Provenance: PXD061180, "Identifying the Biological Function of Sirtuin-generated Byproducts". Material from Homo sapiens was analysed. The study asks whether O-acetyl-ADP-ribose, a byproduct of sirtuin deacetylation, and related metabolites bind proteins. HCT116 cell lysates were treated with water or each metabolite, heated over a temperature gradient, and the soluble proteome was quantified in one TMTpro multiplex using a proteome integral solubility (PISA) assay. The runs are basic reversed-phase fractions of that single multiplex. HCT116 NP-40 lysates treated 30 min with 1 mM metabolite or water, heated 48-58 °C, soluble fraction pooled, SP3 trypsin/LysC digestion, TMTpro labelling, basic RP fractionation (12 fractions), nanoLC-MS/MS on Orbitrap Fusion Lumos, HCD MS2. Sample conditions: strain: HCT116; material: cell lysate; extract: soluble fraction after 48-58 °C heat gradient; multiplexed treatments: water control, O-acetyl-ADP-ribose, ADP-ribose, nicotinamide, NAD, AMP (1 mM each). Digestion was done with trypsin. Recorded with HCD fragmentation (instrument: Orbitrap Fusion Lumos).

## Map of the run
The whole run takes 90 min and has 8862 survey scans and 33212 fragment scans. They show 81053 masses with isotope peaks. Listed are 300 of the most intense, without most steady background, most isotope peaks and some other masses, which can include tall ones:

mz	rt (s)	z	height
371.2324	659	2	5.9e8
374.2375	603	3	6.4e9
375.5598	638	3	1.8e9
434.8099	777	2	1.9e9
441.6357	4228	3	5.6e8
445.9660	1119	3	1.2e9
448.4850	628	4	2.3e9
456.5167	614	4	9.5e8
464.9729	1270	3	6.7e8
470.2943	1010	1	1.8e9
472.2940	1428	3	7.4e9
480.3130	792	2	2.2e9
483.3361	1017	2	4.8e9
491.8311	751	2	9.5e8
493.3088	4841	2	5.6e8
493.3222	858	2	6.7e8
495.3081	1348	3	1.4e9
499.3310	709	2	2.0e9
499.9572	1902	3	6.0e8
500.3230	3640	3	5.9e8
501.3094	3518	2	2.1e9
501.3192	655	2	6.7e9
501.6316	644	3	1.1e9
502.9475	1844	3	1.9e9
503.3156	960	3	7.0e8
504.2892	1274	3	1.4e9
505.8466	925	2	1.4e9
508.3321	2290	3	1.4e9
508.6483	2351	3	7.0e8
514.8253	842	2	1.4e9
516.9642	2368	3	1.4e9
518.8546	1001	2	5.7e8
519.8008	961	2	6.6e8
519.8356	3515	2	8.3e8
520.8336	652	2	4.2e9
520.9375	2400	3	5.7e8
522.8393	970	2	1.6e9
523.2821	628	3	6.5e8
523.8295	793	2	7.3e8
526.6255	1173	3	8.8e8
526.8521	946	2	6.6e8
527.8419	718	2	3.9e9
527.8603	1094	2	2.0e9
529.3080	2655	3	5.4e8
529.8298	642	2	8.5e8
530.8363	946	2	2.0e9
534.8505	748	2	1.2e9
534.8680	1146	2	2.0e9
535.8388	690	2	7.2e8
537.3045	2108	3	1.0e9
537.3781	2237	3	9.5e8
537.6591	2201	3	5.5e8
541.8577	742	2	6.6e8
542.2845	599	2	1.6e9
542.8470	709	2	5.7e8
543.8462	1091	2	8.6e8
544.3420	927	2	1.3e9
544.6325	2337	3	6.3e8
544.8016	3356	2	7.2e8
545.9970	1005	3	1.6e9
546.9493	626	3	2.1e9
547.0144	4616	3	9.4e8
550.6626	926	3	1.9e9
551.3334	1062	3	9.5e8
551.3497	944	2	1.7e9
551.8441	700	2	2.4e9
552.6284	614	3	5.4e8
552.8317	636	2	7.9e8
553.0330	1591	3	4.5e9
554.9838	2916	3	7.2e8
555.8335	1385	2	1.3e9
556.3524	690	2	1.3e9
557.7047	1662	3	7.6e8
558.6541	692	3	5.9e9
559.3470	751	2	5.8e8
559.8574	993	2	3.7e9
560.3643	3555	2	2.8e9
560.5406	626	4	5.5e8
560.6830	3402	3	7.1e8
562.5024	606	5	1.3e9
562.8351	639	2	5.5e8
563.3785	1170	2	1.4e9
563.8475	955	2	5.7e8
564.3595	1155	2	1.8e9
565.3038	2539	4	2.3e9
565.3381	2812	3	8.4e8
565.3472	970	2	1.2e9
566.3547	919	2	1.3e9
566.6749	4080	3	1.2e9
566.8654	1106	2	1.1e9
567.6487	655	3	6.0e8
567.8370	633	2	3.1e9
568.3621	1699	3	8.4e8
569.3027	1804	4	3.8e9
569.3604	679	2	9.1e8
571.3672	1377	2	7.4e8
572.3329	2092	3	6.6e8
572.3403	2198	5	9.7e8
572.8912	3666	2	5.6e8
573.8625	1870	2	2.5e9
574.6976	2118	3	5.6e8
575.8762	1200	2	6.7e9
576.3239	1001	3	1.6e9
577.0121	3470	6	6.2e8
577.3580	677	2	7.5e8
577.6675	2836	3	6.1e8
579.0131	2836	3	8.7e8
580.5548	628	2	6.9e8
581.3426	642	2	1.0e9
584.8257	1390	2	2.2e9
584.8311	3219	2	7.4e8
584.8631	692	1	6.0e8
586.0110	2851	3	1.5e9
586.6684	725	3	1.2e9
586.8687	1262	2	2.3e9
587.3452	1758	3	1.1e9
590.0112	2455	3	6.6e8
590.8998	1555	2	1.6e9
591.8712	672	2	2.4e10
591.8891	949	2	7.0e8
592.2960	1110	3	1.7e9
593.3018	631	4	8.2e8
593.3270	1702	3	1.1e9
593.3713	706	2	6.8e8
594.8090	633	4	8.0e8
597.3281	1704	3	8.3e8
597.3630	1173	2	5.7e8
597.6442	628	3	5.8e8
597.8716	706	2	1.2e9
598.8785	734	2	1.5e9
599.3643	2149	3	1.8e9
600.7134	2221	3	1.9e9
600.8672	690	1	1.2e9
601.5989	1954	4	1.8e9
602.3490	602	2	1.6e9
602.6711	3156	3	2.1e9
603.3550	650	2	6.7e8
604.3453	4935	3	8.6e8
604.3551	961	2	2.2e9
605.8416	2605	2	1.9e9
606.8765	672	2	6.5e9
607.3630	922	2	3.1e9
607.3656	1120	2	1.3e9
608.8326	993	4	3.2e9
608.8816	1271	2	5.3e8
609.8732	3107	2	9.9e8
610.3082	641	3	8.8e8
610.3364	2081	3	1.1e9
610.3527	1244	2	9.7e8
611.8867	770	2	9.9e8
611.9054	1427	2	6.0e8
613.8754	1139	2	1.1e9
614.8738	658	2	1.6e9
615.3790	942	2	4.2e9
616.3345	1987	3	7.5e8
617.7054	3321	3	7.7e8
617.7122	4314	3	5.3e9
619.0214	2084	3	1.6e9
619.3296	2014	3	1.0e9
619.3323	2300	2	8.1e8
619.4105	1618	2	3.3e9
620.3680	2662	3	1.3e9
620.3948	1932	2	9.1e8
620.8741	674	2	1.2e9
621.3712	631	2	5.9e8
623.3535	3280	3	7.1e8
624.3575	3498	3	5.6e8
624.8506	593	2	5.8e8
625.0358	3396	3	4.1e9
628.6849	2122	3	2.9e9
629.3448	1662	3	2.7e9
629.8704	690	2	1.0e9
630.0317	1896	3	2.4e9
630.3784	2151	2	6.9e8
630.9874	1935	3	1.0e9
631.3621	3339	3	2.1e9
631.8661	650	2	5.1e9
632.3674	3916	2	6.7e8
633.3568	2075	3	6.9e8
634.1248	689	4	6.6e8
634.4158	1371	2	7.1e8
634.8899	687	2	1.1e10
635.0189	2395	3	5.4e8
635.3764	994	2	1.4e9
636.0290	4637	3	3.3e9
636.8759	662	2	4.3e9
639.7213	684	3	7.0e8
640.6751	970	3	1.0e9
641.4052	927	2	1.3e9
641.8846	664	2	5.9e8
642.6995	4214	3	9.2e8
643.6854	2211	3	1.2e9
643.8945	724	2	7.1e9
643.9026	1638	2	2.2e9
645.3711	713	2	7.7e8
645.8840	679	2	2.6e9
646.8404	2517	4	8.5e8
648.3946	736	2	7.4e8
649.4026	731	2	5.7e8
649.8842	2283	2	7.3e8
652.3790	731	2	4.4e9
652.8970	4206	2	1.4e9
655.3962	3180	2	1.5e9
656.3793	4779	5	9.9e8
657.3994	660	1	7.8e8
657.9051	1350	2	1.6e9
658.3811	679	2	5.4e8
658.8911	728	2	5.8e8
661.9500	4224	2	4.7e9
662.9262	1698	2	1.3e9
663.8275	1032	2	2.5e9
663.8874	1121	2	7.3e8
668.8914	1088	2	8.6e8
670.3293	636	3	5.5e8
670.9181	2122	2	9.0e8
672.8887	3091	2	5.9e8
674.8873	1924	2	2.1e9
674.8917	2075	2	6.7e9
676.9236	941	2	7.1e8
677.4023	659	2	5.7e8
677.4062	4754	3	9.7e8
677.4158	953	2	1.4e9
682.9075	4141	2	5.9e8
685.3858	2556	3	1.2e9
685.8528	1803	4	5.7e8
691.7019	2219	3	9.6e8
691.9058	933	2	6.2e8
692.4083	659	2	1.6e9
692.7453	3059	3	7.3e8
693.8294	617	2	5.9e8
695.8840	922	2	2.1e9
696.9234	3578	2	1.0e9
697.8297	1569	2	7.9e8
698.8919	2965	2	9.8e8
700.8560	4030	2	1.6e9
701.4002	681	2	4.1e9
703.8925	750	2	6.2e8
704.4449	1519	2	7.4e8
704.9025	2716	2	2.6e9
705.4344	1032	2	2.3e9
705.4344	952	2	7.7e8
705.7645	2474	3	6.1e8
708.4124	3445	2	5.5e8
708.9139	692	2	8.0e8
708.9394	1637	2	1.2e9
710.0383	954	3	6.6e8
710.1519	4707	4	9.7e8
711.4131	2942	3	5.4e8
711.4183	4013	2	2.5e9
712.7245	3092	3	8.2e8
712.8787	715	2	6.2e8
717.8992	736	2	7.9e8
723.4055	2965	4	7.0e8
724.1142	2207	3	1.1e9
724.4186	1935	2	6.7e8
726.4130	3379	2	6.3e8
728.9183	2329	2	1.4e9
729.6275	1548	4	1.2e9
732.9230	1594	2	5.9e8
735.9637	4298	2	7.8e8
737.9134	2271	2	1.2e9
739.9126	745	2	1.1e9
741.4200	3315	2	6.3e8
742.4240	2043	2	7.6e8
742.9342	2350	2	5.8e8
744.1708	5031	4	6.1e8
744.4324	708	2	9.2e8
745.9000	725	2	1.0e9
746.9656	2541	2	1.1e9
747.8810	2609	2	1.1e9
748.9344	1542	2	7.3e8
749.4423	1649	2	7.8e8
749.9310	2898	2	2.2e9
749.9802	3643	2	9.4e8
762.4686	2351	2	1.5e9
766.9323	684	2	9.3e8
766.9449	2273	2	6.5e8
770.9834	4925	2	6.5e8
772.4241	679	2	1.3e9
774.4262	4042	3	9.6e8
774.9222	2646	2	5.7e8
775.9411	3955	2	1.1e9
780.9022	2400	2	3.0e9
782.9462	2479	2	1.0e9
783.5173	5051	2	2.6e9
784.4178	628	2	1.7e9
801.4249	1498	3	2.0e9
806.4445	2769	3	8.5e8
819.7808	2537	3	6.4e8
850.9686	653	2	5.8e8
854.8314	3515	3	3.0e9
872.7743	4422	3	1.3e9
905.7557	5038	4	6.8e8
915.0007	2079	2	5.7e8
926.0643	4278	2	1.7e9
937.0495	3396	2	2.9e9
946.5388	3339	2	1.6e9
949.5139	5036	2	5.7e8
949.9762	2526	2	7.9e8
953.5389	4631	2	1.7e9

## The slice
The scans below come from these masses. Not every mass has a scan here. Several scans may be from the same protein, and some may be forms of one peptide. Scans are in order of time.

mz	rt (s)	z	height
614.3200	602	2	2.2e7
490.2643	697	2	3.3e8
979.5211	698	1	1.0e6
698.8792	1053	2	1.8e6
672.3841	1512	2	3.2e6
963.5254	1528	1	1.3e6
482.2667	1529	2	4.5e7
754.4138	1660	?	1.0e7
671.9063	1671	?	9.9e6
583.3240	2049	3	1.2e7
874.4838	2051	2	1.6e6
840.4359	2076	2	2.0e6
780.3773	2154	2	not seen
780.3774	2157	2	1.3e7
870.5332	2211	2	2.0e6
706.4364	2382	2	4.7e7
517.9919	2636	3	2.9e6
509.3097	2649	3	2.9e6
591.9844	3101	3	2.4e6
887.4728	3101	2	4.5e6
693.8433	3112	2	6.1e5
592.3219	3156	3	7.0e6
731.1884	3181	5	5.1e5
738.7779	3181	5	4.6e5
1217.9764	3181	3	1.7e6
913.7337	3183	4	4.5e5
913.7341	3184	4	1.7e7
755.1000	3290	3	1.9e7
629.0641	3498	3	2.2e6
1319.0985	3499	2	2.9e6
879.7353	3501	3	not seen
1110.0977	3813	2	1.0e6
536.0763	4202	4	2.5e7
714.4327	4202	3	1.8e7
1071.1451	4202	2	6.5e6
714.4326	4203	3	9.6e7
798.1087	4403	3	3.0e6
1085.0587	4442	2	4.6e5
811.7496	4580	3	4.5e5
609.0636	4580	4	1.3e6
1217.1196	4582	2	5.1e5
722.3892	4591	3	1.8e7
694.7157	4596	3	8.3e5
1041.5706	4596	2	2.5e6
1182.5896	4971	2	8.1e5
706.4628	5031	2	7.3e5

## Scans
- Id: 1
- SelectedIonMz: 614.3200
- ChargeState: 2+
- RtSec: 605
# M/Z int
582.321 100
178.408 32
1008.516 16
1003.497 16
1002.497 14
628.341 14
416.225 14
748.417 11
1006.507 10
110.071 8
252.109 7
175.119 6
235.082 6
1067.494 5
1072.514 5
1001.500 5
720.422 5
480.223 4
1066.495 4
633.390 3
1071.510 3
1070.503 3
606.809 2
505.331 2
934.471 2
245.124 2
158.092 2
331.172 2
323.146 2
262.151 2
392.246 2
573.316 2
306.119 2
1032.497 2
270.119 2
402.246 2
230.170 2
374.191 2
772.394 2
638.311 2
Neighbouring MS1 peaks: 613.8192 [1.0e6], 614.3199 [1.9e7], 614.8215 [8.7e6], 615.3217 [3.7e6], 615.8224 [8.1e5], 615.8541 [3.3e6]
Interpretation: (tmtpro)-SLQDM(ox)ASR
How sure: fairly high
Alternatives: none in contention
Explained peaks:
158.09 → y1-NH3+
175.12 → y1+
245.12 → y2-NH3+
262.15 → y2+
392.25 → b1+
416.23 → y4-CH4SO+
480.22 → y4+
505.33 → b2+
582.32 → p-CH4SO++
633.39 → b3+
720.42 → a4+
748.42 → b4+
772.39 → y7-CH4SO+

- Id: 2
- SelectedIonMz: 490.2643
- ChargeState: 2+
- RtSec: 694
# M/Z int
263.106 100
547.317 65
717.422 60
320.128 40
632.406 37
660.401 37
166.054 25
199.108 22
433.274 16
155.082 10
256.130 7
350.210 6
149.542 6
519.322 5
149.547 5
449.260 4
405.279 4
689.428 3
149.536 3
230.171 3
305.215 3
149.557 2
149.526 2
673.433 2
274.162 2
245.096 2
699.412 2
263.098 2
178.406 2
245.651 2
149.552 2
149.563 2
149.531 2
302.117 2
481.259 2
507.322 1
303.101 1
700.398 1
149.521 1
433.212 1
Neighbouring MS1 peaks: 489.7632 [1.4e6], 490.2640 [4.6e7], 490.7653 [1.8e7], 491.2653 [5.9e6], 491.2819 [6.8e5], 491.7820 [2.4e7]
Interpretation: (tmtpro)-QGGLGPM(ox)
How sure: high
Alternatives: none in contention
Explained peaks:
155.08 → int GP
166.05 → y1+
199.11 → y2-CH4SO+
245.10 → y2-H2O+
256.13 → y3-CH4SO+
263.11 → y2+
302.12 → y3-H2O+
305.22 → cleaved tag
320.13 → y3+
405.28 → a1+
433.21 → y4+
433.27 → b1+
481.26 → p-H2O++
519.32 → a3+
547.32 → b3+
632.41 → a4+
660.40 → b4+
689.43 → a5+
699.41 → b5-H2O+
700.40 → b5-NH3+
717.42 → b5+

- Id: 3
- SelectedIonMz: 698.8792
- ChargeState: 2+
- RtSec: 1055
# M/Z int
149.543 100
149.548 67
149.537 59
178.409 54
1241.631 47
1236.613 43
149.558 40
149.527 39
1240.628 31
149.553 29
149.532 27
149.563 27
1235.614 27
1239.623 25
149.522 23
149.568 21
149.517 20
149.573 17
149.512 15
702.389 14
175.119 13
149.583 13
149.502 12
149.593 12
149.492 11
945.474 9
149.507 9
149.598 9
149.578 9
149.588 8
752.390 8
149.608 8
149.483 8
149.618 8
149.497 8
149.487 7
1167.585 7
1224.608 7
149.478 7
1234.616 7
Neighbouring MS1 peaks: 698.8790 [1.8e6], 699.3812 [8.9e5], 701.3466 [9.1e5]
Interpretation: (tmtpro)-FNEGVSNAVR
How sure: fairly high
Alternatives: none in contention
Explained peaks:
175.12 → y1+
702.39 → y7+
752.39 → b4+
945.47 → y9+

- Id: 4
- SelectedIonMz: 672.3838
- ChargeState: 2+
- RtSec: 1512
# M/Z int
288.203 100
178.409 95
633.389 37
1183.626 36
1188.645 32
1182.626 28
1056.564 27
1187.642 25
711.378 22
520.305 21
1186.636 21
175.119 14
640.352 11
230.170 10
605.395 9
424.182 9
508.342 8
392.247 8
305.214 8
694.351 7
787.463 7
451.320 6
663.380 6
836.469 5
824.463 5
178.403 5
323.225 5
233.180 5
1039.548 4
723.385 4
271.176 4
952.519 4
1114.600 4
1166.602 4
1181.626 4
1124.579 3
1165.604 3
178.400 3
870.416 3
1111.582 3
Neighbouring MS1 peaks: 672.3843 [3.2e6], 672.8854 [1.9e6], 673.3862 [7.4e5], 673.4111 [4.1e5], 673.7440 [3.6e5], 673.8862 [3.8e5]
Interpretation: (tmtpro)-SQLPGPGDLR
How sure: high
Alternatives: none in contention
Explained peaks:
175.12 → y1+
271.18 → y2-NH3+
288.20 → y2+
305.21 → cleaved tag
392.25 → b1+
424.18 → int PGPGD
520.31 → b2+
605.40 → a3+
633.39 → b3+
663.38 → p-H2O++
694.35 → y7-NH3+
711.38 → y7+
787.46 → b5+
824.46 → y8+
952.52 → y9+
1056.56 → b8+

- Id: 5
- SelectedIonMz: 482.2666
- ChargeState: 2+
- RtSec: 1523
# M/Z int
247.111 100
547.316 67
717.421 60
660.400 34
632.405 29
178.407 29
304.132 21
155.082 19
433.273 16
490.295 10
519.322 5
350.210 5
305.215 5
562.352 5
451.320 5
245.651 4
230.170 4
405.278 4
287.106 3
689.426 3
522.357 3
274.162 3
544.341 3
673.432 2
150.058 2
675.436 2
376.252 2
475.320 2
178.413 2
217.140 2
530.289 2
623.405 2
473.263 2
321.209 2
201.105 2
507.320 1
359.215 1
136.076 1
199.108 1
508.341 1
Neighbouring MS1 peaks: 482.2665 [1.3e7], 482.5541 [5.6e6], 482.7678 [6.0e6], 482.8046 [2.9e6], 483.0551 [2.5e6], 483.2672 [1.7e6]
Against scan 2, this peptide measures about 16.00 Da lighter. Shared peaks include that scan's b1+, b3+, b4+ and b5+. Shifted by that mass: scan 2's y1+ to 150.06, y2+ to 247.11, y3+ to 304.13.
Interpretation: (tmtpro)-QGGLGPM
How sure: high
Alternatives: none in contention
Explained peaks:
150.06 → y1+
155.08 → int GP
247.11 → y2+
304.13 → y3+
305.22 → cleaved tag
405.28 → a1+
433.27 → b1+
473.26 → p-H2O++
490.30 → b2+
519.32 → a3+
530.29 → b3-NH3+
547.32 → b3+
632.41 → a4+
660.40 → b4+
689.43 → a5+
717.42 → b5+

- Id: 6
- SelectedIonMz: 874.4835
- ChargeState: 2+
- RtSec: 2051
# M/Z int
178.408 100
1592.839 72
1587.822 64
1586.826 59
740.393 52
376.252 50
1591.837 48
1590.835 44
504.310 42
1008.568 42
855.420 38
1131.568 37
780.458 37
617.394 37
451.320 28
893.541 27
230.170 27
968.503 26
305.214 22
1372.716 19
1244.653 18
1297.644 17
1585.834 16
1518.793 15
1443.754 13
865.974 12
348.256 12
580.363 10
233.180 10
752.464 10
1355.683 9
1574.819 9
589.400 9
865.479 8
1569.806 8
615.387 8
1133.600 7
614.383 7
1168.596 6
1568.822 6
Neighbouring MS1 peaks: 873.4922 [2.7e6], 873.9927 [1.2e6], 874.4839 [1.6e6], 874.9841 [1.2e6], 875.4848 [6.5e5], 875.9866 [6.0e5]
Interpretation: (tmtpro)-AQLYIDC(cam)EK(tmtpro)
How sure: high
Alternatives: none in contention
Explained peaks:
305.21 → cleaved tag
348.26 → a1+
376.25 → b1+
451.32 → y1+
504.31 → b2+
580.36 → y2+
589.40 → a3+
617.39 → b3+
740.39 → y3+
752.46 → a4+
780.46 → b4+
855.42 → y4+
865.48 → p-H2O++
865.97 → p-NH3++
893.54 → b5+
968.50 → y5+
1008.57 → b6+
1131.57 → y6+
1168.60 → b7+
1244.65 → y7+
1297.64 → b8+
1355.68 → y8-NH3+
1372.72 → y8+

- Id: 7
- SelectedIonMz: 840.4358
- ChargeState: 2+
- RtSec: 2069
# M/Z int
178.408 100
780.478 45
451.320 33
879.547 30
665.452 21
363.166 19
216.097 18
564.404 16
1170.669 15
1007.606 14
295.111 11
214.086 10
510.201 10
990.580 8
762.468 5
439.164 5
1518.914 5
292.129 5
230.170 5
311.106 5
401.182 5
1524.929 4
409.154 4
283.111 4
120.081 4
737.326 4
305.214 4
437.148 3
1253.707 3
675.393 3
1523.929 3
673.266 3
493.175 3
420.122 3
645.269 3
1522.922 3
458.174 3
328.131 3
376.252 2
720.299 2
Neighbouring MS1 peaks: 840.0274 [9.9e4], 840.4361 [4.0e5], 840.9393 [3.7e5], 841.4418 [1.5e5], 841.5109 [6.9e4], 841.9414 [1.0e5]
Interpretation: TNFM(ox)YQVDTLK(tmtpro)
How sure: high
Alternatives: none in contention
Explained peaks:
120.08 → imm. F
216.10 → b2+
283.11 → int M(ox)Y-CO
292.13 → int YQ
295.11 → int FM(ox)
305.21 → cleaved tag
311.11 → int M(ox)Y
363.17 → b3+
409.15 → int NFM(ox)
439.16 → int M(ox)YQ
451.32 → y1+
458.17 → int FM(ox)Y
493.18 → b4-NH3+
510.20 → b4+
564.40 → y2+
645.27 → a5+
665.45 → y3+
673.27 → b5+
737.33 → b6-CH4SO+
762.47 → y4-H2O+
780.48 → y4+
879.55 → y5+
990.58 → y6-NH3+
1007.61 → y6+
1170.67 → y7+
1253.71 → y8-CH4SO+

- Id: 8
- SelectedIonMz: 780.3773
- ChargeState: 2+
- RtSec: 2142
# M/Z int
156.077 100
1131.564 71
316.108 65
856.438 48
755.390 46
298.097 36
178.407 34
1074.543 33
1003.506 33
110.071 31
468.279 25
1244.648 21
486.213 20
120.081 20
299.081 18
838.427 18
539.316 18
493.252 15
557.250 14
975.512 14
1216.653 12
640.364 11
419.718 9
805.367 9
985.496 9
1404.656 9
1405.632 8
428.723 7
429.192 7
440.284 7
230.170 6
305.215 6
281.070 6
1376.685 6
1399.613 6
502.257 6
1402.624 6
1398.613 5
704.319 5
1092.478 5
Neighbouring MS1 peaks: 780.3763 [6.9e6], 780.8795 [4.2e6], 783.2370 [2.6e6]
Interpretation: (tmtpro)-YATDTFAGLC(cam)H
How sure: high
Alternatives: none in contention
Explained peaks:
110.07 → imm. H
120.08 → imm. F
156.08 → y1+
298.10 → y2-H2O+
305.22 → cleaved tag
316.11 → y2+
429.19 → y3+
440.28 → a1+
468.28 → b1+
486.21 → y4+
539.32 → b2+
557.25 → y5+
640.36 → b3+
704.32 → y6+
755.39 → b4+
805.37 → y7+
838.43 → b5-H2O+
856.44 → b5+
975.51 → a6+
985.50 → b6-H2O+
1003.51 → b6+
1074.54 → b7+
1092.48 → y10+
1131.56 → b8+
1216.65 → a9+
1244.65 → b9+

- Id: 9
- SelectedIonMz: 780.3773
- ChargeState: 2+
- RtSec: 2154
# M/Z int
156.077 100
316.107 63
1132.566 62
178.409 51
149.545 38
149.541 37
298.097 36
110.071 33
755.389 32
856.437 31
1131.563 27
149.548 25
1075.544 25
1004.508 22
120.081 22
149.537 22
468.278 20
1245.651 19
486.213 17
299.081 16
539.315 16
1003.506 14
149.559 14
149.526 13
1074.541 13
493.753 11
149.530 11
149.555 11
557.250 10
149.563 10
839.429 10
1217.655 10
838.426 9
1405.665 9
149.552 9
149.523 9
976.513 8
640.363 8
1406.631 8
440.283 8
Same precursor as scan 8 and at about the same time. The peaks in common include scan 8's b5+, b6+, b7+, b8+, y1+, y2+, y4+ and y5+.
Interpretation: (tmtpro)-YATDTFAGLC(cam)H
How sure: high
Alternatives: none in contention
Explained peaks:
110.07 → imm. H
120.08 → imm. F
156.08 → y1+
298.10 → y2-H2O+
316.11 → y2+
440.28 → a1+
468.28 → b1+
486.21 → y4+
539.32 → b2+
557.25 → y5+
640.36 → b3+
755.39 → b4+
838.43 → b5-H2O+
839.43 → b5-H2O+ isotope
856.44 → b5+
1003.51 → b6+
1074.54 → b7+
1131.56 → b8+

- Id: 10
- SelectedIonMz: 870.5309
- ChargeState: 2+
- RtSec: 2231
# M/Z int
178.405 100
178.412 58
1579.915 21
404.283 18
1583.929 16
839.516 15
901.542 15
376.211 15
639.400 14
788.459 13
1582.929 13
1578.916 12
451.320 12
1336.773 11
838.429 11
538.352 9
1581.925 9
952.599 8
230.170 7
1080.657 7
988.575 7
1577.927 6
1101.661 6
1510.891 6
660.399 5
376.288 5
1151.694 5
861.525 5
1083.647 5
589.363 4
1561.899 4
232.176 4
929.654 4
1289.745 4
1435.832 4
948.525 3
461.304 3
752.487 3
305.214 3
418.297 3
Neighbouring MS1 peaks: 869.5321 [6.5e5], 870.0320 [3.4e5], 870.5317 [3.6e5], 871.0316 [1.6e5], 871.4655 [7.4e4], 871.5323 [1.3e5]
Interpretation: (tmtpro)-VGQAGAISITSK(tmtpro)
How sure: high
Alternatives: none in contention
Explained peaks:
305.21 → cleaved tag
376.29 → a1+
404.28 → b1+
451.32 → y1+
461.30 → b2+
538.35 → y2+
589.36 → b3+
639.40 → y3+
660.40 → b4+
752.49 → y4+
788.46 → b6+
839.52 → y5+
861.53 → p-H2O++
901.54 → b7+
952.60 → y6+
988.58 → b8+
1080.66 → y8+
1083.65 → b9-H2O+
1101.66 → b9+
1151.69 → y9+
1289.75 → b11+
1336.77 → y11+

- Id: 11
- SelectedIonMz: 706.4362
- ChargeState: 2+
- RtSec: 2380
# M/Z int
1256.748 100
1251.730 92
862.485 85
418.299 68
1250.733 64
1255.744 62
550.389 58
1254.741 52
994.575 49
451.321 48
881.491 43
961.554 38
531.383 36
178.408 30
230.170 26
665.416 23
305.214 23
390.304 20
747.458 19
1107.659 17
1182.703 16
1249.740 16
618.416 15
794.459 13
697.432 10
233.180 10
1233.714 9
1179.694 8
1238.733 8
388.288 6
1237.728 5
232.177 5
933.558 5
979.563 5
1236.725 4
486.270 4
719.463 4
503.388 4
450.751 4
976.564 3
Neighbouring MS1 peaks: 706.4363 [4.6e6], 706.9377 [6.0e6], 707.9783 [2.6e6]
Interpretation: (tmtpro)-LLSEDVK(tmtpro)
How sure: high
Alternatives: none in contention
Explained peaks:
305.21 → cleaved tag
390.30 → a1+
418.30 → b1+
451.32 → y1+
503.39 → a2+
531.38 → b2+
550.39 → y2+
618.42 → b3+
665.42 → y3+
697.43 → p-H2O++
719.46 → a4+
747.46 → b4+
794.46 → y4+
862.49 → b5+
881.49 → y5+
933.56 → a6+
961.55 → b6+
976.56 → y6-H2O+
994.58 → y6+

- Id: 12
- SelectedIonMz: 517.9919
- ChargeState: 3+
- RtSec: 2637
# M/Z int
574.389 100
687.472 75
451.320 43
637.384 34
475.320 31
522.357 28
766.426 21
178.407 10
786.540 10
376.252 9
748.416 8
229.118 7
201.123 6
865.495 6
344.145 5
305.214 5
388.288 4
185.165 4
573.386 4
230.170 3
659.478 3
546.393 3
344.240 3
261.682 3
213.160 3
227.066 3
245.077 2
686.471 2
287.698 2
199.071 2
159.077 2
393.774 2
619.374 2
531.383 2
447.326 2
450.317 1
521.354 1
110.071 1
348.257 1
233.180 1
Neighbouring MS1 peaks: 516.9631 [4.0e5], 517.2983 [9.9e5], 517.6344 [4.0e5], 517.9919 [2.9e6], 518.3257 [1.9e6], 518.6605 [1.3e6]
Interpretation: (tmtpro)-AVVIVEDAK(tmtpro)
How sure: high
Alternatives: none in contention
Explained peaks:
185.17 → int VI-CO
201.12 → int VE-CO
213.16 → int VI
227.07 → int ED-H2O
229.12 → int VE
245.08 → int ED
261.68 → y2++
305.21 → cleaved tag
344.15 → int VED
348.26 → a1+
376.25 → b1+
447.33 → a2+
451.32 → y1+
475.32 → b2+
522.36 → y2+
546.39 → a3+
574.39 → b3+
619.37 → y3-H2O+
637.38 → y3+
659.48 → a4+
687.47 → b4+
748.42 → y4-H2O+
766.43 → y4+
786.54 → b5+
865.50 → y5+

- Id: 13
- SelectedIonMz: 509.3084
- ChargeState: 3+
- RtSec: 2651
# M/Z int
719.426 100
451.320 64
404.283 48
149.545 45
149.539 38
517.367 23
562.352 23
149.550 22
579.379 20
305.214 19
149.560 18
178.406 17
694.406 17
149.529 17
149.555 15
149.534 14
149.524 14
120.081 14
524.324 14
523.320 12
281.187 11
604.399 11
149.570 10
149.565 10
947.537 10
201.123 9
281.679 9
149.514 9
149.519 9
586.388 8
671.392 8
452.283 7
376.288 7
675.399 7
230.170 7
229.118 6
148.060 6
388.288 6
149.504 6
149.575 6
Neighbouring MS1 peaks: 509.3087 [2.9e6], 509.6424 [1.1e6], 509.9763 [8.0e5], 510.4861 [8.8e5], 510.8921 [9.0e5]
Interpretation: (tmtpro)-VLSDLDQK(tmtpro)
How sure: high
Alternatives: none in contention
Explained peaks:
201.12 → int LS
229.12 → int DL
281.68 → y2-NH3++
305.21 → cleaved tag
376.29 → a1+
404.28 → b1+
451.32 → y1+
517.37 → b2+
562.35 → y2-NH3+
579.38 → y2+
586.39 → b3-H2O+
604.40 → b3+
694.41 → y3+
719.43 → b4+
947.54 → b6+

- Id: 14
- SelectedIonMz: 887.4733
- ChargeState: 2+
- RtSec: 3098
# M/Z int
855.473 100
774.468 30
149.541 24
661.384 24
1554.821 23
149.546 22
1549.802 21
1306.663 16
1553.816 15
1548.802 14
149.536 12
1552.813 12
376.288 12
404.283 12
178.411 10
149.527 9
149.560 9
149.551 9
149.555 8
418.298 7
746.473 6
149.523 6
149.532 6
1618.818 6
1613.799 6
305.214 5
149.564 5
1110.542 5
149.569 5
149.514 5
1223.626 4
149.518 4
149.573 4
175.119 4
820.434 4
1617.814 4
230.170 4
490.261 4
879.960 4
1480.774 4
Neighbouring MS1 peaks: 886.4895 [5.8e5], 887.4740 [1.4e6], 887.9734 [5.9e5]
Interpretation: (tmtpro)-VM(ox)LYQISEEVSR
How sure: fairly high
Alternatives: none in contention
Explained peaks:
175.12 → y1+
305.21 → cleaved tag
376.29 → a1+
404.28 → b1+
490.26 → y4+
855.47 → p-CH4SO++
1110.54 → y9+
1223.63 → y10+
1306.66 → y11-CH4SO+

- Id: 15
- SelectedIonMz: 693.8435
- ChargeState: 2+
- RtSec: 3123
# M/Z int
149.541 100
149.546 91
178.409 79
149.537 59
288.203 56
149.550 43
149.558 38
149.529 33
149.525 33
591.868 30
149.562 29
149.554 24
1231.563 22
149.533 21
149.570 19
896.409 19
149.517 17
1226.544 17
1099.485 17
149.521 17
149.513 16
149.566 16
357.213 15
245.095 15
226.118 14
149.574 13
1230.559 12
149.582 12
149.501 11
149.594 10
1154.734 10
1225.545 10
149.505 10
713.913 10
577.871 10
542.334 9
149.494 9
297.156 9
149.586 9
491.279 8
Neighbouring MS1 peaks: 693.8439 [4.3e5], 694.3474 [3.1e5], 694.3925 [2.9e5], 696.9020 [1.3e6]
Interpretation: (tmtpro)-ADFWC(cam)DIR
How sure: fairly high
Alternatives: none in contention
Explained peaks:
288.20 → y2+
491.28 → b2+
896.41 → y6+
1099.49 → b6+

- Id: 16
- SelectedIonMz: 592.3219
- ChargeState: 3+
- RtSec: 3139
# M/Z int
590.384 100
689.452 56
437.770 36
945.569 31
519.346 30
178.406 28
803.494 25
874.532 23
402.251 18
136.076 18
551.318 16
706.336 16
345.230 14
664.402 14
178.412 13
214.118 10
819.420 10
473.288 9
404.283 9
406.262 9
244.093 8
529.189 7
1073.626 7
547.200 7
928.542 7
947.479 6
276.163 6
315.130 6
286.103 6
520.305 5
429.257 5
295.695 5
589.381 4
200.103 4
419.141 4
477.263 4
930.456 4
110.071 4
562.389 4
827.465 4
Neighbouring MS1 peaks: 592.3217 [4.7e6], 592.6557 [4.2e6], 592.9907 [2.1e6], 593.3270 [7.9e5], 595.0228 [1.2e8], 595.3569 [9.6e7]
Interpretation: (tmtpro)-VM(ox)LYQISEEVSR with an M+1 precursor
How sure: fairly high
Alternatives: none in contention
Explained peaks:
136.08 → imm. Y
404.28 → b1+
551.32 → b2+
664.40 → b3+
706.34 → y6+
819.42 → y7+
827.47 → b4+
930.46 → y8-NH3+
947.48 → y8+

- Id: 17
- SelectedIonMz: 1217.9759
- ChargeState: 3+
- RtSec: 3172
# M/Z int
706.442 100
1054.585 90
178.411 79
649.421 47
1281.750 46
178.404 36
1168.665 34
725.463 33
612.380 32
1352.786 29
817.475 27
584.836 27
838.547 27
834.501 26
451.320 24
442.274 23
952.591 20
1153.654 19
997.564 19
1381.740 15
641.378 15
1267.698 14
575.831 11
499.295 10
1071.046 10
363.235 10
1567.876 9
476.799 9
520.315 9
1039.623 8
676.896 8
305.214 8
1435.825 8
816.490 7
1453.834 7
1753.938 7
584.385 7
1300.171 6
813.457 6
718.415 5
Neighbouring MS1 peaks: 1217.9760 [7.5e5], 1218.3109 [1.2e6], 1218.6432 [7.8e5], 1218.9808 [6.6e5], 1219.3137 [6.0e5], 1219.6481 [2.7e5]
Interpretation: (tmtpro)-HGIILNSEIATNGETSDTLNNVGYQGPTK(tmtpro)
How sure: high
Alternatives: none in contention
Explained peaks:
305.21 → cleaved tag
363.24 → b4++
442.27 → b1+
451.32 → y1+
476.80 → b6++
499.30 → b2+
520.32 → b7++
575.83 → b8-H2O++
584.39 → a3+
584.84 → b8++
612.38 → b3+
641.38 → b9++
649.42 → y3+
676.90 → b10++
706.44 → y4+
718.42 → b11-H2O++
725.46 → b4+
816.49 → y5-H2O+
817.48 → y5-NH3+
834.50 → y5+
838.55 → b5+
952.59 → b6+
997.56 → y6+
1039.62 → b7+
1054.59 → y7+
1071.05 → b18-NH3++
1153.65 → y8+
1168.67 → b8+
1267.70 → y9+
1281.75 → b9+
1352.79 → b10+
1381.74 → y10+
1435.83 → b11-H2O+
1453.83 → b11+
1567.88 → b12+
1753.94 → b14+

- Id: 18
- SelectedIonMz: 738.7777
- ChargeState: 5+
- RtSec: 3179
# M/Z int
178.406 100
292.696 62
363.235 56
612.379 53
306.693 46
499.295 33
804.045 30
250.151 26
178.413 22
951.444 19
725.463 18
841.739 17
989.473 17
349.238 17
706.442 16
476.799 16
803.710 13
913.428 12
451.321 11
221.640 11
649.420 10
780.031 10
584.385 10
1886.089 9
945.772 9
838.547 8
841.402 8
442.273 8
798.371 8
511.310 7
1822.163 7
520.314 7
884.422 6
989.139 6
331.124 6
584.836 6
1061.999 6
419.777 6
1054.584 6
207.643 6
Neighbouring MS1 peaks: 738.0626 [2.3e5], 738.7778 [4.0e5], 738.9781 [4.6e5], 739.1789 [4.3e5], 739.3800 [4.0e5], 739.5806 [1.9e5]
Interpretation: (tmtpro)-HGIILNSEIATNGETSDTLNNVGYQGPTK(tmtpro) plus a calcium ion in place of two protons (+37.947 Da), site not determined
How sure: low
Alternatives: none in contention
Explained peaks:
221.64 → b1++
250.15 → b2++
306.69 → b3++
331.12 → int NSE
363.24 → b4++
419.78 → b5++
442.27 → b1+
451.32 → y1+
476.80 → b6++
499.30 → b2+
511.31 → b7-H2O++
520.31 → b7++
584.39 → a3+
584.84 → b8++
612.38 → b3+
649.42 → y3+
706.44 → y4+
725.46 → b4+
838.55 → b5+
1054.58 → y7+
1062.00 → y17++

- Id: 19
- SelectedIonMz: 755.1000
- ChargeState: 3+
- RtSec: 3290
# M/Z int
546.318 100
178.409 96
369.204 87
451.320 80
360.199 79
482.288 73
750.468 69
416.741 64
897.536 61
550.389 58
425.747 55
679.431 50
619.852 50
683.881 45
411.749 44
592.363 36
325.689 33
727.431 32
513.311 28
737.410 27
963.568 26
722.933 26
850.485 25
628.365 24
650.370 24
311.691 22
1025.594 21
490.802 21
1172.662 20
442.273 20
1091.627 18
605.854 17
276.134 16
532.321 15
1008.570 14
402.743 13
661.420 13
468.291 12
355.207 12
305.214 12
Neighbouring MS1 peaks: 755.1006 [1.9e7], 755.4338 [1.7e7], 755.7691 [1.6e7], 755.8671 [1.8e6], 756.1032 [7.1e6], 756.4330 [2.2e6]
Interpretation: (tmtpro)-HAHSILQFQFAEVK(tmtpro)
How sure: high
Alternatives: none in contention
Explained peaks:
276.13 → int QF
305.21 → cleaved tag
325.69 → b3++
360.20 → b4-H2O++
369.20 → b4++
416.74 → b5-H2O++
425.75 → b5++
442.27 → b1+
451.32 → y1+
482.29 → b6++
513.31 → b2+
546.32 → b7++
550.39 → y2+
619.85 → b8++
650.37 → b3+
661.42 → y3-H2O+
679.43 → y3+
683.88 → b9++
750.47 → y4+
850.49 → b5+
897.54 → y5+
963.57 → b6+
1008.57 → y6-NH3+
1025.59 → y6+
1091.63 → b7+
1172.66 → y7+

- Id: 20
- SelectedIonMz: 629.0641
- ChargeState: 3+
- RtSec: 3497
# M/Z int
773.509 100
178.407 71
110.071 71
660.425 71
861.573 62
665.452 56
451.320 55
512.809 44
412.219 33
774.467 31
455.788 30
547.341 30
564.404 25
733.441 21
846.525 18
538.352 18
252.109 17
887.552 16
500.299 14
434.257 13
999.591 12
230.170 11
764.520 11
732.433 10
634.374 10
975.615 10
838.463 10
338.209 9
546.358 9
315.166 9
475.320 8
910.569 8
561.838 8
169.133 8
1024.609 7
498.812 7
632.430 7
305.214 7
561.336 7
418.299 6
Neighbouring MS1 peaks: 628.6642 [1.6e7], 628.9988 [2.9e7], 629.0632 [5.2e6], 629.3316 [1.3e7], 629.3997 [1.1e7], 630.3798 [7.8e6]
Interpretation: (tmtpro)-ELILHNPVTLK(tmtpro)
How sure: high
Alternatives: none in contention
Explained peaks:
110.07 → imm. H
252.11 → int HN
305.21 → cleaved tag
412.22 → int NPVT
434.26 → b1+
451.32 → y1+
455.79 → b5++
512.81 → b6++
547.34 → b2+
561.34 → b7++
561.84 → b7++ isotope
564.40 → y2+
632.43 → a3+
660.43 → b3+
665.45 → y3+
764.52 → y4+
773.51 → b4+
861.57 → y5+
910.57 → b5+
975.62 → y6+
1024.61 → b6+

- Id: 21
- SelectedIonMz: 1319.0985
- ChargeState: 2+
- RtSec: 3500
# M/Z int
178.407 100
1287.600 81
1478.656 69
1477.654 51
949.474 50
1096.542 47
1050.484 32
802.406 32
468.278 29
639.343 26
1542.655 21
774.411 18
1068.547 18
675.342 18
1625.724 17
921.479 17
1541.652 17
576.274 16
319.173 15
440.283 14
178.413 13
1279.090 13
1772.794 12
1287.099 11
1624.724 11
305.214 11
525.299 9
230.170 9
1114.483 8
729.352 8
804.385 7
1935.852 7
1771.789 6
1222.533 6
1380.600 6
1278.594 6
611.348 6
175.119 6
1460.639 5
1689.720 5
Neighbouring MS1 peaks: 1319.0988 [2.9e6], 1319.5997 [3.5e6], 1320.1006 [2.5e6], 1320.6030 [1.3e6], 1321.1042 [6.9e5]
Interpretation: (tmtpro)-YGNYFFPGTGDM(ox)YEVGAESGR
How sure: high
Alternatives: none in contention
Explained peaks:
175.12 → y1+
305.21 → cleaved tag
319.17 → y3+
440.28 → a1+
468.28 → b1+
525.30 → b2+
576.27 → y6+
611.35 → a3+
639.34 → b3+
675.34 → y7+
774.41 → a4+
802.41 → b4+
804.39 → y8+
921.48 → a5+
949.47 → b5+
1050.48 → y10-CH4SO+
1068.55 → a6+
1096.54 → b6+
1114.48 → y10+
1222.53 → y12-CH4SO+
1287.10 → p-CH4SO++
1380.60 → y14-CH4SO+
1477.65 → y15-CH4SO+
1478.66 → y15-CH4SO+ isotope
1541.65 → y15+
1542.66 → y15+ isotope
1624.72 → y16-CH4SO+
1625.72 → y16-CH4SO+ isotope
1771.79 → y17-CH4SO+
1772.79 → y17-CH4SO+ isotope

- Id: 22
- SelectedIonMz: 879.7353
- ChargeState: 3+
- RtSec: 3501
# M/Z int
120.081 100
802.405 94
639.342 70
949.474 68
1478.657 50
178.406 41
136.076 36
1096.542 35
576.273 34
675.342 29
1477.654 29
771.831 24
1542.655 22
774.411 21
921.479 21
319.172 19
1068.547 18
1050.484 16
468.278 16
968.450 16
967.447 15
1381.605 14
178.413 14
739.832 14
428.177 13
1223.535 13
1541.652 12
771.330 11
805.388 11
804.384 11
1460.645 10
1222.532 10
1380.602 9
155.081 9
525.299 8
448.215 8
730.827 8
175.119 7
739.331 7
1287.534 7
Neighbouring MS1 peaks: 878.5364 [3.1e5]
Same neutral mass as scan 21, in a different charge state and at about the same time. Recurring here: that scan's b5+, b6+, y1+, y3+, y6+, y7+, y8+ and y15+.
Interpretation: (tmtpro)-YGNYFFPGTGDM(ox)YEVGAESGR
How sure: high
Alternatives: none in contention
Explained peaks:
120.08 → imm. F
136.08 → imm. Y
155.08 → int PG
175.12 → y1+
319.17 → y3+
428.18 → int PGTGD
448.22 → y4+
468.28 → b1+
525.30 → b2+
576.27 → y6+
639.34 → b3+
675.34 → y7+
739.33 → y15-CH4SO++
771.33 → y15++
774.41 → a4+
802.41 → b4+
804.38 → y8+
805.39 → y8+ isotope
921.48 → a5+
949.47 → b5+
967.45 → y9+
968.45 → y9+ isotope
1050.48 → y10-CH4SO+
1068.55 → a6+
1096.54 → b6+
1222.53 → y12-CH4SO+
1223.54 → y12-CH4SO+ isotope
1380.60 → y14-CH4SO+
1381.61 → y14-CH4SO+ isotope
1477.65 → y15-CH4SO+
1478.66 → y15-CH4SO+ isotope
1541.65 → y15+

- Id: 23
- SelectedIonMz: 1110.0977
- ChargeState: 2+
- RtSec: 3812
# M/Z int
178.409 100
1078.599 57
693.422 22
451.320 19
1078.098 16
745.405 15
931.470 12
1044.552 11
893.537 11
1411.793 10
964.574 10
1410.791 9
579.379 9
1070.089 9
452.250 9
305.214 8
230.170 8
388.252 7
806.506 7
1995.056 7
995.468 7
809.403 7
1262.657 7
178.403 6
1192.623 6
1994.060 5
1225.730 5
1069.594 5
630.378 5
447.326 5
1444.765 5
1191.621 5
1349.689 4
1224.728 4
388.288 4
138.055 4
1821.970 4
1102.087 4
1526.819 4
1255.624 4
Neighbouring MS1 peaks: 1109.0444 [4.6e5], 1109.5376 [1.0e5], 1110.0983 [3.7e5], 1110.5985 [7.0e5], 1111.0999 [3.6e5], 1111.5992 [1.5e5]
Interpretation: (tmtpro)-M(ox)IEDGEIFASINQK(tmtpro)
How sure: high
Alternatives: none in contention
Explained peaks:
305.21 → cleaved tag
451.32 → y1+
452.25 → b1+
579.38 → y2+
630.38 → b3-CH4SO+
693.42 → y3+
745.41 → b4-CH4SO+
806.51 → y4+
809.40 → b4+
893.54 → y5+
931.47 → b6-CH4SO+
964.57 → y6+
995.47 → b6+
1044.55 → b7-CH4SO+
1078.10 → p-CH4SO++
1191.62 → b8-CH4SO+
1192.62 → b8-CH4SO+ isotope
1224.73 → y8+
1225.73 → y8+ isotope
1255.62 → b8+
1262.66 → b9-CH4SO+
1349.69 → b10-CH4SO+
1410.79 → y10+
1411.79 → y10+ isotope

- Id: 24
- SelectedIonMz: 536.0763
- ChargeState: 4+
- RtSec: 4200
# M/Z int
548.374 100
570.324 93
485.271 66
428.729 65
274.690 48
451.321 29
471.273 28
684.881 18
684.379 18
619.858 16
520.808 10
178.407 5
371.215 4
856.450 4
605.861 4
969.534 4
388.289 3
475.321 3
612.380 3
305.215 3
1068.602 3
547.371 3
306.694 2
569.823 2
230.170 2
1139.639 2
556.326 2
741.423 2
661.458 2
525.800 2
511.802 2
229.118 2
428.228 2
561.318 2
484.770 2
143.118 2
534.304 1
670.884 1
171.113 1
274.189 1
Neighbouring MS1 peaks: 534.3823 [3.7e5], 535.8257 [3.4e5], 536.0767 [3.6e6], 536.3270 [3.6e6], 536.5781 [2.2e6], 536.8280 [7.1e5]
Interpretation: (tmtpro)-AVHEDIVAVELLPK(tmtpro)
How sure: high
Alternatives: none in contention
Explained peaks:
143.12 → int VA-CO
171.11 → int VA
229.12 → int DI
274.69 → y2++
305.22 → cleaved tag
306.69 → b3++
371.22 → b4++
428.73 → b5++
451.32 → y1+
475.32 → b2+
485.27 → b6++
525.80 → b7-H2O++
548.37 → y2+
556.33 → y12+++
561.32 → b8-H2O++
570.32 → b8++
612.38 → b3+
619.86 → b9++
661.46 → y3+
684.38 → b10++
684.88 → b10++ isotope
741.42 → b4+
856.45 → b5+
969.53 → b6+
1068.60 → b7+
1139.64 → b8+

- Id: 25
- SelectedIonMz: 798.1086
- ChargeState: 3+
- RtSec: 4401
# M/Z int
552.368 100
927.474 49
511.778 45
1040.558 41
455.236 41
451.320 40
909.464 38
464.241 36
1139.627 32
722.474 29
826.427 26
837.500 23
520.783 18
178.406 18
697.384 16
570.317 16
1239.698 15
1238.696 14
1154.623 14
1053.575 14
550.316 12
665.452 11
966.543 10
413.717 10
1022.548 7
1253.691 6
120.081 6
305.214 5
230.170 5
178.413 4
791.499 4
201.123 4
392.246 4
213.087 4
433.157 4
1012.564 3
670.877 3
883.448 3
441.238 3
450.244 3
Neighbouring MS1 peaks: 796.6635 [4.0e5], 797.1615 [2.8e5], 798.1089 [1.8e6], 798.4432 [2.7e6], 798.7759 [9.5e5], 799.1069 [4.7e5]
Interpretation: (tmtpro)-STGFETLVVTSEDGITK(tmtpro)
How sure: high
Alternatives: none in contention
Explained peaks:
120.08 → imm. F
201.12 → int VT
305.21 → cleaved tag
392.25 → b1+
433.16 → int TSED
451.32 → y1+
550.32 → b3+
552.37 → y2+
665.45 → y3+
697.38 → b4+
722.47 → y4+
826.43 → b5+
837.50 → y5+
909.46 → b6-H2O+
927.47 → b6+
966.54 → y6+
1012.56 → a7+
1022.55 → b7-H2O+
1040.56 → b7+
1053.58 → y7+
1139.63 → b8+
1154.62 → y8+
1238.70 → b9+
1239.70 → b9+ isotope
1253.69 → y9+

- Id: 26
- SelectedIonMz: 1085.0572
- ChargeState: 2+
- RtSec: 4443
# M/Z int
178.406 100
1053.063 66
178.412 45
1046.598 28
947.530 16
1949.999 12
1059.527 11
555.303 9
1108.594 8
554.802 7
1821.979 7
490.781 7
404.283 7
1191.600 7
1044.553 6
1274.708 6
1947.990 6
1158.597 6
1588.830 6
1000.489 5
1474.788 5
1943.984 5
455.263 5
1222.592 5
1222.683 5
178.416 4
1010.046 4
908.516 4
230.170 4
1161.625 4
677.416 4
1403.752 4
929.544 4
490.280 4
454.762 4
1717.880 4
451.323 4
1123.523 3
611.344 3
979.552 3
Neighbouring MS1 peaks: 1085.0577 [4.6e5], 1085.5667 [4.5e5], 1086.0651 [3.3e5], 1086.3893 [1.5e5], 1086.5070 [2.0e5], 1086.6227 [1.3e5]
Interpretation: (tmtpro)-M(ox)ENAELDVPIQSVFTR
How sure: fairly high
Alternatives: none in contention
Explained peaks:
947.53 → y8+
1046.60 → y9+
1053.06 → p-CH4SO++
1059.53 → b7-CH4SO+
1123.52 → b7+
1158.60 → b8-CH4SO+
1161.63 → y10+
1222.59 → b8+
1274.71 → y11+
1403.75 → y12+
1474.79 → y13+
1588.83 → y14+
1717.88 → y15+

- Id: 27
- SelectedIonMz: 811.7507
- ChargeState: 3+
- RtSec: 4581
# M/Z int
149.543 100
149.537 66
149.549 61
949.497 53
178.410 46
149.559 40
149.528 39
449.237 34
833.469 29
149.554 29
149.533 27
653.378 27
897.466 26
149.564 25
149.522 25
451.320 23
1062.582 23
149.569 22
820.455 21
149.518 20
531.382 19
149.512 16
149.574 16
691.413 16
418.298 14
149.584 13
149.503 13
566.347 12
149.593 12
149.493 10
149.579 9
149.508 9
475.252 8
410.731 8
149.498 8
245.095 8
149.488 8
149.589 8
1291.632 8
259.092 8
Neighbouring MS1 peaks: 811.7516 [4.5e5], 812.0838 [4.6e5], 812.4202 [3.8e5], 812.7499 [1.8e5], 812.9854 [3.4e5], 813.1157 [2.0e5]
Interpretation: (tmtpro)-LLC(cam)EELC(cam)SLNPM(ox)SDK(tmtpro)
How sure: high
Alternatives: none in contention
Explained peaks:
418.30 → b1+
449.24 → y5++
451.32 → y1+
531.38 → b2+
566.35 → y2+
653.38 → y3+
691.41 → b3+
820.46 → b4+
833.47 → y5-CH4SO+
897.47 → y5+
949.50 → b5+
1062.58 → b6+
1291.63 → b8-H2O+

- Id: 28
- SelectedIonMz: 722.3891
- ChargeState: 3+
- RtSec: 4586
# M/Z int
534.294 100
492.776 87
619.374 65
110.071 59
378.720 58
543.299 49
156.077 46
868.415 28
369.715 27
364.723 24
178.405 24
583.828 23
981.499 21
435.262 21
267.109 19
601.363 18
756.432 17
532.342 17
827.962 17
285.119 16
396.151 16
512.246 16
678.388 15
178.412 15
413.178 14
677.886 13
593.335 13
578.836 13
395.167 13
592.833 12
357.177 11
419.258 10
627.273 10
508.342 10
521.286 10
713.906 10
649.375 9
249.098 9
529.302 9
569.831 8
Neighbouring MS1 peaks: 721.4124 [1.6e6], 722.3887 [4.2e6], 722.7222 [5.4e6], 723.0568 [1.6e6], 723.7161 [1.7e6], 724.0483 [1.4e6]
Interpretation: (tmtpro)-NLSHLDTVLGALDVQEH
How sure: high
Alternatives: none in contention
Explained peaks:
110.07 → imm. H
156.08 → y1+
267.11 → y2-H2O+
285.12 → y2+
357.18 → int VQE
369.72 → b4-H2O++
378.72 → b4++
395.17 → y3-H2O+
396.15 → y3-NH3+
413.18 → y3+
419.26 → b1+
435.26 → b5++
492.78 → b6++
512.25 → y4+
532.34 → b2+
534.29 → b7-H2O++
543.30 → b7++
583.83 → b8-H2O++
592.83 → b8++
593.34 → b8++ isotope
601.36 → b3-H2O+
619.37 → b3+
627.27 → y5+
649.38 → b9++
677.89 → b10++
678.39 → b10++ isotope
756.43 → b4+
868.42 → y8+
981.50 → y9+

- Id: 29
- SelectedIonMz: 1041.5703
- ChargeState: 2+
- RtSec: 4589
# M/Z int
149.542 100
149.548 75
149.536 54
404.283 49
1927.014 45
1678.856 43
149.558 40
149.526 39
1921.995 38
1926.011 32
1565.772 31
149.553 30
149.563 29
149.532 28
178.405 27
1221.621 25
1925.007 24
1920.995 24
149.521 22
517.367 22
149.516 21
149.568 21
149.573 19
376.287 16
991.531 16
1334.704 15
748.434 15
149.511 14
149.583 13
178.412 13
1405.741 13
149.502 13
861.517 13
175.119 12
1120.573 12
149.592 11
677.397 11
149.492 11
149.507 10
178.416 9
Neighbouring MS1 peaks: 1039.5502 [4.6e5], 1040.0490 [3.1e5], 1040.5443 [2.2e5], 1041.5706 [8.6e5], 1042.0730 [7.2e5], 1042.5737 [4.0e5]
Interpretation: (tmtpro)-VLC(cam)ALTEANVQYAAVR
How sure: high
Alternatives: none in contention
Explained peaks:
175.12 → y1+
376.29 → a1+
404.28 → b1+
517.37 → b2+
677.40 → b3+
748.43 → b4+
861.52 → b5+
991.53 → y9+
1120.57 → y10+
1221.62 → y11+
1334.70 → y12+
1405.74 → y13+
1565.77 → y14+
1678.86 → y15+

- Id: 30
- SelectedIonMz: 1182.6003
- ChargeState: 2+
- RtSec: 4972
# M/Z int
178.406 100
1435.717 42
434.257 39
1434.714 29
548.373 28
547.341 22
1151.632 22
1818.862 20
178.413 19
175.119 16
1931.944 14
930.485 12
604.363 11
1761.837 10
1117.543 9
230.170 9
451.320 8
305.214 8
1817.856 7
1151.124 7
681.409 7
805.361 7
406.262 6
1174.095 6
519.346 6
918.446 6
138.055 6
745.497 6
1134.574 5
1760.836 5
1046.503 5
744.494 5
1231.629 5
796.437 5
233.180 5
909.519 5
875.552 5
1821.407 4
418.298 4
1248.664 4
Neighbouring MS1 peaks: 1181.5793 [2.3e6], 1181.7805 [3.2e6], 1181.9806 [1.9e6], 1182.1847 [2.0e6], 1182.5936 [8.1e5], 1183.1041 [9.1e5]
Interpretation: (tmtpro)-EIGPNDGFLAQLC(cam)QLNDR
How sure: high
Alternatives: none in contention
Explained peaks:
175.12 → y1+
305.21 → cleaved tag
406.26 → a1+
434.26 → b1+
519.35 → a2+
547.34 → b2+
604.36 → b3+
805.36 → y6+
918.45 → y7+
930.49 → b6+
1046.50 → y8+
1117.54 → y9+
1134.57 → b8+
1174.10 → p-NH3++
1434.71 → y12+
1435.72 → y12+ isotope
1760.84 → y15+
1761.84 → y15+ isotope
1817.86 → y16+

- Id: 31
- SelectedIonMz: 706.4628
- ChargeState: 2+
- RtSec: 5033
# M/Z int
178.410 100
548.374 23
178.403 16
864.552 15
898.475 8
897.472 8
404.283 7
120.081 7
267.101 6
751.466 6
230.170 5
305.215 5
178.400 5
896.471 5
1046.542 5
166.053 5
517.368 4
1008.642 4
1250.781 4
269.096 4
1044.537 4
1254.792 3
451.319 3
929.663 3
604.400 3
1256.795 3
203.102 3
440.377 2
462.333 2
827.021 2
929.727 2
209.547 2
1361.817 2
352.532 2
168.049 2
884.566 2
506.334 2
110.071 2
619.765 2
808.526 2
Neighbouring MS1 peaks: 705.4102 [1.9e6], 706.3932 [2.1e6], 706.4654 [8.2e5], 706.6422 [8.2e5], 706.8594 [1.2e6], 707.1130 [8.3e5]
Interpretation: (tmtpro)-VLSFLPK(tmtpro)
How sure: high
Alternatives: none in contention
Explained peaks:
120.08 → imm. F
305.22 → cleaved tag
404.28 → b1+
451.32 → y1+
517.37 → b2+
548.37 → y2+
604.40 → b3+
751.47 → b4+
808.53 → y4+
864.55 → b5+
1008.64 → y6+

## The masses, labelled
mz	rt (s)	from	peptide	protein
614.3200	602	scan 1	(tmtpro)-SLQDM(ox)ASR	COPS3
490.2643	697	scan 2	(tmtpro)-QGGLGPM(ox)	PRDX1
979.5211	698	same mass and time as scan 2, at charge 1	(tmtpro)-QGGLGPM(ox)	PRDX1
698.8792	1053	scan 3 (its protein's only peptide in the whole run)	(tmtpro)-FNEGVSNAVR	CHTF18 (rests on one peptide)
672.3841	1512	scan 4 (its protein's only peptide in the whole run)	(tmtpro)-SQLPGPGDLR	RUFY1 (rests on one peptide)
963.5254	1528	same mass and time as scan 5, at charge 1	(tmtpro)-QGGLGPM	PRDX1
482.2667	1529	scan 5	(tmtpro)-QGGLGPM	PRDX1
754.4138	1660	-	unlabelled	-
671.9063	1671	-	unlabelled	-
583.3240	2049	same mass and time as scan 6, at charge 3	(tmtpro)-AQLYIDC(cam)EK(tmtpro)	THBS1
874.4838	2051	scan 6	(tmtpro)-AQLYIDC(cam)EK(tmtpro)	THBS1
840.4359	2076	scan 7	TNFM(ox)YQVDTLK(tmtpro)	LRRFIP1
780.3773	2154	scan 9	(tmtpro)-YATDTFAGLC(cam)H	COPS3
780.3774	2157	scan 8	(tmtpro)-YATDTFAGLC(cam)H	COPS3
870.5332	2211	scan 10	(tmtpro)-VGQAGAISITSK(tmtpro)	PTPN23
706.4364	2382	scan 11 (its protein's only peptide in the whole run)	(tmtpro)-LLSEDVK(tmtpro)	PTPN2 (rests on one peptide)
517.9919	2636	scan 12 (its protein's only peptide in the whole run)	(tmtpro)-AVVIVEDAK(tmtpro)	MYO1C (rests on one peptide)
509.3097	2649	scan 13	(tmtpro)-VLSDLDQK(tmtpro)	PTPN23
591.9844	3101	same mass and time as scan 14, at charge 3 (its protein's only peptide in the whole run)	(tmtpro)-VM(ox)LYQISEEVSR	CASP8 (rests on one peptide)
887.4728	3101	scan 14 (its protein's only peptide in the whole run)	(tmtpro)-VM(ox)LYQISEEVSR	CASP8 (rests on one peptide)
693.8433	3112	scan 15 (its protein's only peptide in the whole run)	(tmtpro)-ADFWC(cam)DIR	SFMBT1 (rests on one peptide)
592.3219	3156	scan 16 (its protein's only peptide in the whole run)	(tmtpro)-VM(ox)LYQISEEVSR with an M+1 precursor	CASP8 (rests on one peptide)
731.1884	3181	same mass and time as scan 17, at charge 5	(tmtpro)-HGIILNSEIATNGETSDTLNNVGYQGPTK(tmtpro)	LRRFIP1
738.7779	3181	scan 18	(tmtpro)-HGIILNSEIATNGETSDTLNNVGYQGPTK(tmtpro) + a calcium ion in place of two protons (+37.947 Da) (site open) (only a guess)	LRRFIP1, if the peptide is right
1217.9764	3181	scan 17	(tmtpro)-HGIILNSEIATNGETSDTLNNVGYQGPTK(tmtpro)	LRRFIP1
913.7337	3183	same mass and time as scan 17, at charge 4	(tmtpro)-HGIILNSEIATNGETSDTLNNVGYQGPTK(tmtpro)	LRRFIP1
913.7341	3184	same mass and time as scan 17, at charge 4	(tmtpro)-HGIILNSEIATNGETSDTLNNVGYQGPTK(tmtpro)	LRRFIP1
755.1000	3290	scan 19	(tmtpro)-HAHSILQFQFAEVK(tmtpro)	LRRFIP1
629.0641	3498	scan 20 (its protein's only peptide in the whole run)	(tmtpro)-ELILHNPVTLK(tmtpro)	DDX56 (rests on one peptide)
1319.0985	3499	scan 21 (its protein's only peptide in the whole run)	(tmtpro)-YGNYFFPGTGDM(ox)YEVGAESGR	HDAC3 (rests on one peptide)
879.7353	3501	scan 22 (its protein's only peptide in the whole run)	(tmtpro)-YGNYFFPGTGDM(ox)YEVGAESGR	HDAC3 (rests on one peptide)
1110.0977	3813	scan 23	(tmtpro)-M(ox)IEDGEIFASINQK(tmtpro)	COPS3
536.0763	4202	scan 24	(tmtpro)-AVHEDIVAVELLPK(tmtpro)	DIS3
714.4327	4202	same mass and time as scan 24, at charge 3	(tmtpro)-AVHEDIVAVELLPK(tmtpro)	DIS3
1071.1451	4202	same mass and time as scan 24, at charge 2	(tmtpro)-AVHEDIVAVELLPK(tmtpro)	DIS3
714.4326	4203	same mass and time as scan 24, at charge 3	(tmtpro)-AVHEDIVAVELLPK(tmtpro)	DIS3
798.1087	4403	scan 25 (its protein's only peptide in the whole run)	(tmtpro)-STGFETLVVTSEDGITK(tmtpro)	ECI2 (rests on one peptide)
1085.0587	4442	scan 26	(tmtpro)-M(ox)ENAELDVPIQSVFTR	THBS1
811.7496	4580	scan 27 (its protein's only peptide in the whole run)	(tmtpro)-LLC(cam)EELC(cam)SLNPM(ox)SDK(tmtpro)	DIS3L2 (rests on one peptide)
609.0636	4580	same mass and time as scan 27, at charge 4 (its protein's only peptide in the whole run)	(tmtpro)-LLC(cam)EELC(cam)SLNPM(ox)SDK(tmtpro)	DIS3L2 (rests on one peptide)
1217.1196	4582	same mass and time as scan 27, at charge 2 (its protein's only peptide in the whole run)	(tmtpro)-LLC(cam)EELC(cam)SLNPM(ox)SDK(tmtpro)	DIS3L2 (rests on one peptide)
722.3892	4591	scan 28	(tmtpro)-NLSHLDTVLGALDVQEH	COPS3
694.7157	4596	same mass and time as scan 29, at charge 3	(tmtpro)-VLC(cam)ALTEANVQYAAVR	PTPN23
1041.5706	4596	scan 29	(tmtpro)-VLC(cam)ALTEANVQYAAVR	PTPN23
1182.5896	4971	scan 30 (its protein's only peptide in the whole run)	(tmtpro)-EIGPNDGFLAQLC(cam)QLNDR	DUSP3 (rests on one peptide)
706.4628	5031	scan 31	(tmtpro)-VLSFLPK(tmtpro)	DIS3

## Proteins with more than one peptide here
- Scans 1, 8, 9, 23 and 28: 4 peptides of COP9 signalosome complex subunit 3 (COPS3, Q9UNS2). These scans cover residues 38-54, 95-105, 318-325 and 341-354 of its 423 residues.
- Scans 6 and 26: 2 peptides of Thrombospondin-1 (THBS1, P07996). These scans cover residues 165-189 of its 1170 residues.
- Scans 7, 17 and 19: 3 peptides of Leucine-rich repeat flightless-interacting protein 1 (LRRFIP1, Q32MZ4). These scans cover residues 186-196, 225-238 and 251-279 of its 808 residues. Scan 18 may belong here too.
- Scans 10, 13 and 29: 3 peptides of Tyrosine-protein phosphatase non-receptor type 23 (PTPN23, Q9H3S7). These scans cover residues 477-488, 626-641 and 643-650 of its 1636 residues.
- Scans 24 and 31: 2 peptides of Exosome complex exonuclease RRP44 (DIS3, Q9Y2L1). These scans cover residues 286-299 and 448-454 of its 958 residues.